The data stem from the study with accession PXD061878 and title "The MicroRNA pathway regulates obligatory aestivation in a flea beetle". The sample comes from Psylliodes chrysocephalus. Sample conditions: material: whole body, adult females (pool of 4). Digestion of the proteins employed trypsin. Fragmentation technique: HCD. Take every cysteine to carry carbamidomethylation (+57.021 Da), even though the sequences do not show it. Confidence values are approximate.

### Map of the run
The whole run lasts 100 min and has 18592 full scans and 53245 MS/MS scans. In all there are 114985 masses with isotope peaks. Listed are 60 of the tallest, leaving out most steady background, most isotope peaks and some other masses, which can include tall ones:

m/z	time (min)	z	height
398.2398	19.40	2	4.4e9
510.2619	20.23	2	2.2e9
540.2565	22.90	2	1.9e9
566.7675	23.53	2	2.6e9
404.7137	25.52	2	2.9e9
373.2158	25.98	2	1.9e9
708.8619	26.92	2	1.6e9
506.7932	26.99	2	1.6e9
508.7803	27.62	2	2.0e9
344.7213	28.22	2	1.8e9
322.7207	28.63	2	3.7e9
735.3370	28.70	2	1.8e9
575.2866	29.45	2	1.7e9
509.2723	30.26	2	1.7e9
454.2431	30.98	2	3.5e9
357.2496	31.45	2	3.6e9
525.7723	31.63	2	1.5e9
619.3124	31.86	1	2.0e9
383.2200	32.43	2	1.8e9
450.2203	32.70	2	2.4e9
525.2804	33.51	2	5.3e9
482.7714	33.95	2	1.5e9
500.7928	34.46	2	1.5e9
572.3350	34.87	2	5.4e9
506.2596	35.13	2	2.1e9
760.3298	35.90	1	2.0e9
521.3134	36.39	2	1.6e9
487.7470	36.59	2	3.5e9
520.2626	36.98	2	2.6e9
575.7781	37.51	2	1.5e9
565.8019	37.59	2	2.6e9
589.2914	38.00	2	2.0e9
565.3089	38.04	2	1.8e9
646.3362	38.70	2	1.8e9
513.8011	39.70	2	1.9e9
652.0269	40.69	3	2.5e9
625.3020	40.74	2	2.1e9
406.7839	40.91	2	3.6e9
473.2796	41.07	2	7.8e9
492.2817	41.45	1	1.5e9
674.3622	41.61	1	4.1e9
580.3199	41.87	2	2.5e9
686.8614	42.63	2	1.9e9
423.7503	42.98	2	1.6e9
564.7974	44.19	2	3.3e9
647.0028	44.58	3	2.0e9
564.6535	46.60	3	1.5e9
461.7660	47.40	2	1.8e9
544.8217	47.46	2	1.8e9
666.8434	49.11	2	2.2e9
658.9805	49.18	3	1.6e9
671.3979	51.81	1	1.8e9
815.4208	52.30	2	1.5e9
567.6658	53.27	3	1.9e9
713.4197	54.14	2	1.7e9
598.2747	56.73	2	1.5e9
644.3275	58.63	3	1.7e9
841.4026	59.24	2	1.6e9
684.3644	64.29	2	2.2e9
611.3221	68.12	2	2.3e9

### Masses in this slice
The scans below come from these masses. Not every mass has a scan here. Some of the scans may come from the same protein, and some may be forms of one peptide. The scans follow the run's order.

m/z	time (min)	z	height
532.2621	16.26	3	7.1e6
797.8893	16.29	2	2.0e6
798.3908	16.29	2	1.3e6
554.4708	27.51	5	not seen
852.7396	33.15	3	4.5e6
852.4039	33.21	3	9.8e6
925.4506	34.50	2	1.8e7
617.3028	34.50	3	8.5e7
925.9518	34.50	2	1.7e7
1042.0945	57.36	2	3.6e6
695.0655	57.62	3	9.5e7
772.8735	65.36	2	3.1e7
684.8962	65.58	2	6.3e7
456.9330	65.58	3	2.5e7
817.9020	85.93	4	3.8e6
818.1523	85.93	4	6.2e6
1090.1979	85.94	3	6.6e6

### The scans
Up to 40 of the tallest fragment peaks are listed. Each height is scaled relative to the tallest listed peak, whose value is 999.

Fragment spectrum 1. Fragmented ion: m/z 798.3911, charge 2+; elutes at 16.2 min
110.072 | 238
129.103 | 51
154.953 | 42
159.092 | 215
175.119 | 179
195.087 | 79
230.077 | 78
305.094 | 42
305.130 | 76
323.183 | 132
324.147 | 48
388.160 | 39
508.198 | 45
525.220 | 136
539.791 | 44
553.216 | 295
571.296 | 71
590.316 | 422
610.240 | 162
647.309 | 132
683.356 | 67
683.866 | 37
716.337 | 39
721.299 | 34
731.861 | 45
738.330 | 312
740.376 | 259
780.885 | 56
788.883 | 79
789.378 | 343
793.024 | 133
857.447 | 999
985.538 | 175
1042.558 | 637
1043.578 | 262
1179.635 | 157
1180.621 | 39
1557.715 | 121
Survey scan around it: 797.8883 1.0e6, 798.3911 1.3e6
Ranked matches:
  DNWHGKPLGAQSER via the M+1 peak (confidence 0.99)
Protein: transketolase (PSYICH_LOCUS14143, A0A9P0DD90)
Peak annotations:
| m/z | ion |
|---|---|
| 110.072 | Imm-H |
| 159.092 | Imm-W |
| 175.119 | y1 |
| 195.087 | internal-HG |
| 230.077 | b2 |
| 323.183 | internal-HGK |
| 324.147 | internal-WH |
| 388.160 | a3 |
| 525.220 | a4 |
| 553.216 | b4 |
| 590.316 | y11^2 |
| 610.240 | b5 |
| 647.309 | y6 |
| 683.356 | y12^2 |
| 721.299 | b6-NH3 |
| 731.861 | y13-NH3^2 |
| 738.330 | b6 |
| 740.376 | y13^2 |
| 788.883 | precursor-H2O^2 |
| 789.378 | precursor-NH3^2 |
| 857.447 | y8 |
| 985.538 | y9 |
| 1042.558 | y10 |
| 1179.635 | y11 |

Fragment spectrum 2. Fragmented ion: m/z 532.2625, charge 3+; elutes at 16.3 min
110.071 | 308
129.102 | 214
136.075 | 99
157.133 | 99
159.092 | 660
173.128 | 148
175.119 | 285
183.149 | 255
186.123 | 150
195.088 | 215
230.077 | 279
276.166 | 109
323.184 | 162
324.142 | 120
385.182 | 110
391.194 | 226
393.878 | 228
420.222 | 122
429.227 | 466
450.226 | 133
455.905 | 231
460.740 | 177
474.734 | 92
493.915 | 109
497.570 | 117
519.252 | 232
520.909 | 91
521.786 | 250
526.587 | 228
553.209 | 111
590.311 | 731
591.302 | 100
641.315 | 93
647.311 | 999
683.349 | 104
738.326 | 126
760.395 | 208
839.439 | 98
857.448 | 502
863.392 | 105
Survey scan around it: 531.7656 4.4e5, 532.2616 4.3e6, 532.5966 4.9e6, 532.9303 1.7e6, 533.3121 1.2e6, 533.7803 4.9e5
Ranked matches:
  DNWHGKPLGAQSER (confidence 0.99)
Protein: transketolase (PSYICH_LOCUS14143, A0A9P0DD90)
Peak annotations:
| m/z | ion |
|---|---|
| 110.071 | Imm-H |
| 159.092 | Imm-W |
| 175.119 | y1 |
| 186.123 | internal-GK |
| 195.088 | internal-HG |
| 230.077 | b2 |
| 323.184 | internal-HGK |
| 324.142 | internal-WH |
| 391.194 | y3 |
| 393.878 | y11^3 |
| 420.222 | y8-H2O^2 |
| 429.227 | y8^2 |
| 455.905 | y12^3 |
| 474.734 | b8^2 |
| 519.252 | y4 |
| 521.786 | y10^2 |
| 526.587 | precursor-NH3^3 |
| 553.209 | b4 |
| 590.311 | y11^2 |
| 647.311 | y6 |
| 683.349 | y12^2 |
| 738.326 | b6 |
| 760.395 | y7 |
| 839.439 | y8-H2O |
| 857.448 | y8 |

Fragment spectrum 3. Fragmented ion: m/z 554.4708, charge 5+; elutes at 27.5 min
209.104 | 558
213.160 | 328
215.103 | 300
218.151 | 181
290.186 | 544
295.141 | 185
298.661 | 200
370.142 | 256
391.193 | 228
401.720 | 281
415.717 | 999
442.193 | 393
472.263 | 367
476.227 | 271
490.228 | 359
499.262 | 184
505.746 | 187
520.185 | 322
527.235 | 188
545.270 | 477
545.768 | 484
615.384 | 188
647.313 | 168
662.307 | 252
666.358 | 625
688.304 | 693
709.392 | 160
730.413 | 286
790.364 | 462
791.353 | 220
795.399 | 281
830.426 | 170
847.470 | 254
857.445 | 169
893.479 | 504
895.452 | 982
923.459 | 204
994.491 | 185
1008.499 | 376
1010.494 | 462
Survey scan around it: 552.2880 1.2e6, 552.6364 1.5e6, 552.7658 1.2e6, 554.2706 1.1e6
Ranked matches:
  GRDFPDIEDKDNWHGKPLGAQSER via the M+1 peak (confidence 0.60)
Protein: transketolase (PSYICH_LOCUS14143, A0A9P0DD90), if the peptide is right
Peak annotations:
| m/z | ion |
|---|---|
| 391.193 | y3 |
| 476.227 | b4 |
| 647.313 | y6 |
| 688.304 | b6 |
| 857.445 | y8 |

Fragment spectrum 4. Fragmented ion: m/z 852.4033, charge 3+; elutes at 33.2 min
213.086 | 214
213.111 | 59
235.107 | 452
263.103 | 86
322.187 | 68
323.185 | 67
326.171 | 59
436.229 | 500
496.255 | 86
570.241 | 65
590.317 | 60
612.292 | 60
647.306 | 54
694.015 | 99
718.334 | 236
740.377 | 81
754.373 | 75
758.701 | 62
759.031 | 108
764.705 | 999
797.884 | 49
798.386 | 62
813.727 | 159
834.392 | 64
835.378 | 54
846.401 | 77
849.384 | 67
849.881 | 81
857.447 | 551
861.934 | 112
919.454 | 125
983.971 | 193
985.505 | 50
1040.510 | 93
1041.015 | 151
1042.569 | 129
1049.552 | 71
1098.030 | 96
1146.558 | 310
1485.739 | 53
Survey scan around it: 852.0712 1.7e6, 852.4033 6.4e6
Ranked matches:
  DFPDIEDKDNWHGKPLGAQSER via the M+1 peak (confidence 0.99)
Protein: transketolase (PSYICH_LOCUS14143, A0A9P0DD90)
Peak annotations:
| m/z | ion |
|---|---|
| 213.086 | internal-PD |
| 235.107 | a2 |
| 263.103 | b2 |
| 323.185 | internal-HGK |
| 326.171 | internal-PDI |
| 570.241 | internal-PDIED |
| 590.317 | y11^2 |
| 647.306 | y6 |
| 740.377 | y13^2 |
| 764.705 | y20^3 |
| 797.884 | y14^2 |
| 798.386 | y14^2 iso1 |
| 813.727 | y21^3 |
| 846.401 | precursor-NH3^3 |
| 849.384 | b14^2 |
| 849.881 | b14^2 iso1 |
| 857.447 | y8 |
| 861.934 | y15^2 |
| 919.454 | y16^2 |
| 983.971 | y17^2 |
| 1040.510 | y18^2 |
| 1041.015 | y18^2 iso1 |
| 1042.569 | y10 |
| 1098.030 | y19^2 |
| 1146.558 | y20^2 |

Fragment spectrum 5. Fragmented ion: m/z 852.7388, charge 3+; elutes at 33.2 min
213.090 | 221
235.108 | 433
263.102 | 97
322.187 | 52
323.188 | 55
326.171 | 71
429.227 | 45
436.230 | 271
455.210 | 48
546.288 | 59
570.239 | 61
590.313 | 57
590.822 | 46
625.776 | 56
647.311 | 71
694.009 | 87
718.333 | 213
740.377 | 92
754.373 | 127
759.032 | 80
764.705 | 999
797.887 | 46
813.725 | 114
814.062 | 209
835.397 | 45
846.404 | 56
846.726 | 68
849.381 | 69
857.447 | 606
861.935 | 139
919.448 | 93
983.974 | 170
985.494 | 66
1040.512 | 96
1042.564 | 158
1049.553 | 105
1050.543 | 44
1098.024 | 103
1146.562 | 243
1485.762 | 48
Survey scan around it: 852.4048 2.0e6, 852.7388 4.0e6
Ranked matches:
  DFPDIEDKDNWHGKPLGAQSER via the M+2 peak (confidence 0.99)
Protein: transketolase (PSYICH_LOCUS14143, A0A9P0DD90)
Peak annotations:
| m/z | ion |
|---|---|
| 235.108 | a2 |
| 263.102 | b2 |
| 326.171 | internal-PDI |
| 429.227 | y8^2 |
| 570.239 | internal-PDIED |
| 590.313 | y11^2 |
| 647.311 | y6 |
| 740.377 | y13^2 |
| 764.705 | y20^3 |
| 797.887 | y14^2 |
| 813.725 | y21^3 |
| 814.062 | y21^3 iso1 |
| 846.404 | precursor-NH3^3 |
| 849.381 | b14^2 |
| 857.447 | y8 |
| 861.935 | y15^2 |
| 919.448 | y16^2 |
| 983.974 | y17^2 |
| 1040.512 | y18^2 |
| 1042.564 | y10 |
| 1098.024 | y19^2 |
| 1146.562 | y20^2 |

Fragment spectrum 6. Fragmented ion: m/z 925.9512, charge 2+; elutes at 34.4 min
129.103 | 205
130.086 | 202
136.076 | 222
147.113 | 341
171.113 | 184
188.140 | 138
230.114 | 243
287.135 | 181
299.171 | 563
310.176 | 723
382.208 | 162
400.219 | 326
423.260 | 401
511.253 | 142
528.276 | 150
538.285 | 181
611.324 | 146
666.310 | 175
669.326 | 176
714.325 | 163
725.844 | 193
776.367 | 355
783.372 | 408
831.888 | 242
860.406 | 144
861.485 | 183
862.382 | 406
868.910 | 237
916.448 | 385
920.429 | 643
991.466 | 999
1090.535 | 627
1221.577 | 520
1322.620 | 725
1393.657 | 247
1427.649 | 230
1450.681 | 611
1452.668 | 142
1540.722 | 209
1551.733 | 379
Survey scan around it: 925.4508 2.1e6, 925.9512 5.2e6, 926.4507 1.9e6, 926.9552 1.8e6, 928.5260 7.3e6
Ranked matches:
  LGQTGATMVAHNMDLYK via the M+1 peak (confidence 0.99)
Protein: transketolase (PSYICH_LOCUS14143, A0A9P0DD90)
Peak annotations:
| m/z | ion |
|---|---|
| 129.103 | y1-H2O |
| 130.086 | y1-NH3 |
| 136.076 | Imm-Y |
| 147.113 | y1 |
| 171.113 | b2 |
| 230.114 | internal-QT |
| 287.135 | internal-GQT |
| 299.171 | b3 |
| 310.176 | y2 |
| 382.208 | b4-H2O |
| 400.219 | b4 |
| 423.260 | y3 |
| 511.253 | b6-NH3 |
| 528.276 | b6 |
| 538.285 | y4 |
| 669.326 | y5 |
| 714.325 | b14^2 |
| 725.844 | y13^2 |
| 776.367 | y14^2 |
| 783.372 | y6 |
| 831.888 | y15-NH3^2 |
| 868.910 | y16^2 |
| 916.448 | precursor-H2O^2 |
| 920.429 | y7 |
| 991.466 | y8 |
| 1090.535 | y9 |
| 1221.577 | y10 |
| 1322.620 | y11 |
| 1393.657 | y12 |
| 1427.649 | b14 |
| 1450.681 | y13 |
| 1540.722 | b15 |
| 1551.733 | y14 |

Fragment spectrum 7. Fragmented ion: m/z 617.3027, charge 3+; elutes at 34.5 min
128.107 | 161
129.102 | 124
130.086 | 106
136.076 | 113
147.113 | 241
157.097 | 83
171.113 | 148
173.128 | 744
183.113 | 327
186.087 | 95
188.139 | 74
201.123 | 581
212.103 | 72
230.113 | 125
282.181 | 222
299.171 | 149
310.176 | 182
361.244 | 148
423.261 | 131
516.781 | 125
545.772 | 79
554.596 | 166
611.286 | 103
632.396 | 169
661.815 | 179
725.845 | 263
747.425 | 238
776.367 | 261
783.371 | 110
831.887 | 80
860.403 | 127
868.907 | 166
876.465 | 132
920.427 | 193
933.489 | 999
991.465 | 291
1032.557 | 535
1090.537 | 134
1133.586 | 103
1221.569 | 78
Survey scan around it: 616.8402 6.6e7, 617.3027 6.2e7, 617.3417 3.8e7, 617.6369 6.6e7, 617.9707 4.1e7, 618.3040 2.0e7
Ranked matches:
  LGQTGATMVAHNMDLYK (confidence 0.99)
Protein: transketolase (PSYICH_LOCUS14143, A0A9P0DD90)
Peak annotations:
| m/z | ion |
|---|---|
| 129.102 | y1-H2O |
| 130.086 | y1-NH3 |
| 136.076 | Imm-Y |
| 147.113 | y1 |
| 171.113 | b2 |
| 212.103 | internal-TGA-H2O |
| 230.113 | internal-TGA |
| 299.171 | b3 |
| 310.176 | y2 |
| 423.261 | y3 |
| 545.772 | y9^2 |
| 611.286 | y10^2 |
| 661.815 | y11^2 |
| 725.845 | y13^2 |
| 776.367 | y14^2 |
| 783.371 | y6 |
| 831.887 | y15-NH3^2 |
| 868.907 | y16^2 |
| 920.427 | y7 |
| 991.465 | y8 |
| 1090.537 | y9 |
| 1221.569 | y10 |

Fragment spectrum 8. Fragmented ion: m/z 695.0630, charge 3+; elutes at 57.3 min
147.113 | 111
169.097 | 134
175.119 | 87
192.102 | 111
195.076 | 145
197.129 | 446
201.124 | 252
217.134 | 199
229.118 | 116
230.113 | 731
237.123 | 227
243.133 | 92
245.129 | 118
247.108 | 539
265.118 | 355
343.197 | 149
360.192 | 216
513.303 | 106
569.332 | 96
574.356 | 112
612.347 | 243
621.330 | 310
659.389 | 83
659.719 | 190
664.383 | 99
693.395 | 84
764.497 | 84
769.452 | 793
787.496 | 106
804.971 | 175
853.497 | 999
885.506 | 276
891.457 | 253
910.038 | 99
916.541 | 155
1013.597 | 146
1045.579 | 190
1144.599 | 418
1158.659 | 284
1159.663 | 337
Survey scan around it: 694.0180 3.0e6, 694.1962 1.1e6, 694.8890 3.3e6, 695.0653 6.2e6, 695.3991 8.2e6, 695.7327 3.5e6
Ranked matches:
  YTIPAPLSQVKPVDISNIK (confidence 0.99)
Protein: transketolase (PSYICH_LOCUS14143, A0A9P0DD90)
Peak annotations:
| m/z | ion |
|---|---|
| 147.113 | y1 |
| 169.097 | internal-PA |
| 197.129 | internal-PV |
| 201.124 | internal-LS |
| 229.118 | internal-DI |
| 237.123 | a2 |
| 247.108 | b2-H2O |
| 265.118 | b2 |
| 360.192 | b3-H2O |
| 569.332 | y16^3 |
| 574.356 | y5 |
| 664.383 | y12^2 |
| 769.452 | y14^2 |
| 804.971 | y15^2 |
| 853.497 | y16^2 |
| 885.506 | y8 |
| 910.038 | y17^2 |
| 1013.597 | y9 |

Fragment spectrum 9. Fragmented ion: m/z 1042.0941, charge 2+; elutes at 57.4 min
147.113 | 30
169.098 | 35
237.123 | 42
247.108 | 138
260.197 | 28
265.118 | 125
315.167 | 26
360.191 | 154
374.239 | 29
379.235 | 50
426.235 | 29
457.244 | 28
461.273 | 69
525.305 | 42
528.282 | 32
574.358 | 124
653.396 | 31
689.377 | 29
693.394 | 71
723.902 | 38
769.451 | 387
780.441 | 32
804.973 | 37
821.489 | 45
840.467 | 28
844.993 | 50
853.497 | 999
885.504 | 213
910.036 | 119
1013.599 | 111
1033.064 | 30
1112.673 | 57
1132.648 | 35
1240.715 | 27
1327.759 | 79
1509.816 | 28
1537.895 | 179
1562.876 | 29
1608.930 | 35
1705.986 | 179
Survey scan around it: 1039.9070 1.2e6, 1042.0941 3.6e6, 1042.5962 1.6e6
The same neutral mass as scan 8, in a different charge state and at about the same time. The peaks in common include that scan's y1, y5, y8, y9, y14^2, y15^2, y16^2 and y17^2.
Ranked matches:
  YTIPAPLSQVKPVDISNIK (confidence 0.99)
Protein: transketolase (PSYICH_LOCUS14143, A0A9P0DD90)
Peak annotations:
| m/z | ion |
|---|---|
| 147.113 | y1 |
| 169.098 | internal-PA |
| 237.123 | a2 |
| 247.108 | b2-H2O |
| 260.197 | y2 |
| 265.118 | b2 |
| 315.167 | internal-SQV |
| 360.191 | b3-H2O |
| 374.239 | y3 |
| 379.235 | internal-IPAP |
| 426.235 | internal-PLSQ |
| 457.244 | b4-H2O |
| 461.273 | y4 |
| 525.305 | internal-PLSQV |
| 528.282 | b5-H2O |
| 574.358 | y5 |
| 653.396 | internal-PLSQVK |
| 689.377 | y6 |
| 769.451 | y14^2 |
| 804.973 | y15^2 |
| 853.497 | y16^2 |
| 885.504 | y8 |
| 910.036 | y17^2 |
| 1013.599 | y9 |
| 1112.673 | y10 |
| 1240.715 | y11 |
| 1327.759 | y12 |
| 1537.895 | y14 |
| 1608.930 | y15 |
| 1705.986 | y16 |

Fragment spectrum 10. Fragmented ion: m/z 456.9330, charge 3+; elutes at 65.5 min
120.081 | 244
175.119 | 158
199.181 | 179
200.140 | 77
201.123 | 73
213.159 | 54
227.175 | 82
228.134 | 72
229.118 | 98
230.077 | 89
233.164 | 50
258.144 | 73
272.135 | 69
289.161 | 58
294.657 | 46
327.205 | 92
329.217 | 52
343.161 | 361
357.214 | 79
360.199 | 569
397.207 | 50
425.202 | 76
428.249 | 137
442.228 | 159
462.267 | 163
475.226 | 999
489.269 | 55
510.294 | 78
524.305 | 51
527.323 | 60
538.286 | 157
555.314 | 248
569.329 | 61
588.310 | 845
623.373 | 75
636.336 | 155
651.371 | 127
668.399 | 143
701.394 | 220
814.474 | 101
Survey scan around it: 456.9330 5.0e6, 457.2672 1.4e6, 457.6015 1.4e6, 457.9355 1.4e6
Ranked matches:
  LDNLVLIIDANR (confidence 0.95)
Protein: transketolase (PSYICH_LOCUS14143, A0A9P0DD90)
Peak annotations:
| m/z | ion |
|---|---|
| 175.119 | y1 |
| 199.181 | internal-LI-CO |
| 200.140 | internal-NL-CO |
| 201.123 | a2 |
| 213.159 | internal-LV |
| 227.175 | internal-LI |
| 228.134 | internal-NL |
| 229.118 | b2 |
| 230.077 | internal-DN |
| 272.135 | y2-NH3 |
| 289.161 | y2 |
| 294.657 | y5^2 |
| 327.205 | internal-NLV |
| 343.161 | b3 |
| 360.199 | y3 |
| 442.228 | internal-DNLV |
| 475.226 | y4 |
| 538.286 | b5-NH3 |
| 555.314 | b5 |
| 588.310 | y5 |
| 651.371 | b6-NH3 |
| 668.399 | b6 |
| 701.394 | y6 |
| 814.474 | y7 |

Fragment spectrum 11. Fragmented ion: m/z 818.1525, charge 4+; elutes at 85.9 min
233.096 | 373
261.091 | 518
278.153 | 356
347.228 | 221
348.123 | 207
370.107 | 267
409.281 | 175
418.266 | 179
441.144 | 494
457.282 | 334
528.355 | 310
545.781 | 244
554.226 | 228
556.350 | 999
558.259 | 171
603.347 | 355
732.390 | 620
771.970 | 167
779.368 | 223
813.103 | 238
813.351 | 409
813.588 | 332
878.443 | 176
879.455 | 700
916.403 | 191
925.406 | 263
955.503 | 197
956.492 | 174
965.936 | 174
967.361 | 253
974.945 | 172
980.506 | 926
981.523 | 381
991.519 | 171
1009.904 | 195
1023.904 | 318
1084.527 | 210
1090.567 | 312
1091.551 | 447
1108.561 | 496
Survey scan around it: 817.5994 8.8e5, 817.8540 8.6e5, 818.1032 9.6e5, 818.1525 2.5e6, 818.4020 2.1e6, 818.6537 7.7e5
Ranked matches:
  MESFDFNTVVVDGHDVGVLVQTFENAATVK via the M+1 peak (confidence 0.90)
Protein: transketolase (PSYICH_LOCUS14143, A0A9P0DD90)
Peak annotations:
| m/z | ion |
|---|---|
| 233.096 | a2 |
| 261.091 | b2 |
| 347.228 | y3 |
| 348.123 | b3 |
| 418.266 | y4 |
| 545.781 | y10-H2O^2 |
| 603.347 | y6 |
| 732.390 | y7 |
| 879.455 | y8 |
| 916.403 | b17-H2O^2 |
| 925.406 | b17^2 |
| 965.936 | b18-H2O^2 |
| 974.945 | b18^2 |
| 980.506 | y9 |
| 1090.567 | y10-H2O |
| 1091.551 | y10-NH3 |
| 1108.561 | y10 |

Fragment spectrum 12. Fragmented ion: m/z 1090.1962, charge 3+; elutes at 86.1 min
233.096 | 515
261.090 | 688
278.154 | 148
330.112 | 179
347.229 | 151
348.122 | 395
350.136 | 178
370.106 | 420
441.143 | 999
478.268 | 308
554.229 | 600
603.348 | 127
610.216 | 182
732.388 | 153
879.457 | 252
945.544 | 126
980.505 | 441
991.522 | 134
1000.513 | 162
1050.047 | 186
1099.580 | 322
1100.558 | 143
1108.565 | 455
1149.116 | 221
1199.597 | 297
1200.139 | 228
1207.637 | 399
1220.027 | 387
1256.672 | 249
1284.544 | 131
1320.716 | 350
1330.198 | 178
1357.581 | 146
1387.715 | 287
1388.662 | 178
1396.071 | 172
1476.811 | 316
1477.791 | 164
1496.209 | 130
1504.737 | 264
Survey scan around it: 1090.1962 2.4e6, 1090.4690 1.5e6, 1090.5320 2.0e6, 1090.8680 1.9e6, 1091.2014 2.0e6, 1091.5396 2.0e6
Ranked matches:
  MESFDFNTVVVDGHDVGVLVQTFENAATVK (confidence 0.99)
Protein: transketolase (PSYICH_LOCUS14143, A0A9P0DD90)
Peak annotations:
| m/z | ion |
|---|---|
| 233.096 | a2 |
| 261.090 | b2 |
| 330.112 | b3-H2O |
| 347.229 | y3 |
| 348.122 | b3 |
| 350.136 | internal-SFD |
| 603.348 | y6 |
| 610.216 | b5 |
| 732.388 | y7 |
| 879.457 | y8 |
| 980.505 | y9 |
| 1000.513 | y19^2 |
| 1050.047 | y20^2 |
| 1099.580 | y21^2 |
| 1108.565 | y10 |
| 1149.116 | y22^2 |
| 1207.637 | y11 |
| 1256.672 | y24^2 |
| 1320.716 | y12 |
| 1330.198 | y25^2 |
| 1387.715 | y26^2 |
| 1476.811 | y14 |
| 1504.737 | y28^2 |

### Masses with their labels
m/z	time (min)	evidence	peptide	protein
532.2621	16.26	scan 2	DNWHGKPLGAQSER	transketolase (A0A9P0DD90)
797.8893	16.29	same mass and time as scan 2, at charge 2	DNWHGKPLGAQSER	transketolase (A0A9P0DD90)
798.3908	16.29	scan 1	DNWHGKPLGAQSER via the M+1 peak	transketolase (A0A9P0DD90)
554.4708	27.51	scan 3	GRDFPDIEDKDNWHGKPLGAQSER via the M+1 peak (uncertain)	transketolase (A0A9P0DD90), if the peptide is right
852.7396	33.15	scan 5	DFPDIEDKDNWHGKPLGAQSER via the M+2 peak	transketolase (A0A9P0DD90)
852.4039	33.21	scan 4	DFPDIEDKDNWHGKPLGAQSER via the M+1 peak	transketolase (A0A9P0DD90)
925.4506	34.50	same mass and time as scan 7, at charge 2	LGQTGATMVAHNMDLYK	transketolase (A0A9P0DD90)
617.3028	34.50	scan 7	LGQTGATMVAHNMDLYK	transketolase (A0A9P0DD90)
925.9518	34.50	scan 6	LGQTGATMVAHNMDLYK via the M+1 peak	transketolase (A0A9P0DD90)
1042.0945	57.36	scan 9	YTIPAPLSQVKPVDISNIK	transketolase (A0A9P0DD90)
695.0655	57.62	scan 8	YTIPAPLSQVKPVDISNIK	transketolase (A0A9P0DD90)
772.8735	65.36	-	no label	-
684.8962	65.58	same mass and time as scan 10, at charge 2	LDNLVLIIDANR	transketolase (A0A9P0DD90)
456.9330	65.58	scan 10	LDNLVLIIDANR	transketolase (A0A9P0DD90)
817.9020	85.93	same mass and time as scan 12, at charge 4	MESFDFNTVVVDGHDVGVLVQTFENAATVK	transketolase (A0A9P0DD90)
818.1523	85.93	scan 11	MESFDFNTVVVDGHDVGVLVQTFENAATVK via the M+1 peak	transketolase (A0A9P0DD90)
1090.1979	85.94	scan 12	MESFDFNTVVVDGHDVGVLVQTFENAATVK	transketolase (A0A9P0DD90)

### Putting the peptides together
- Scans 1, 2, 4, 5, 6, 7, 8, 9, 10, 11 and 12: 6 peptides of transketolase (PSYICH_LOCUS14143, A0A9P0DD90). These scans cover residues 171-199, 202-231, 246-267 and 284-302 of its 621 residues. Scan 3 may belong here too.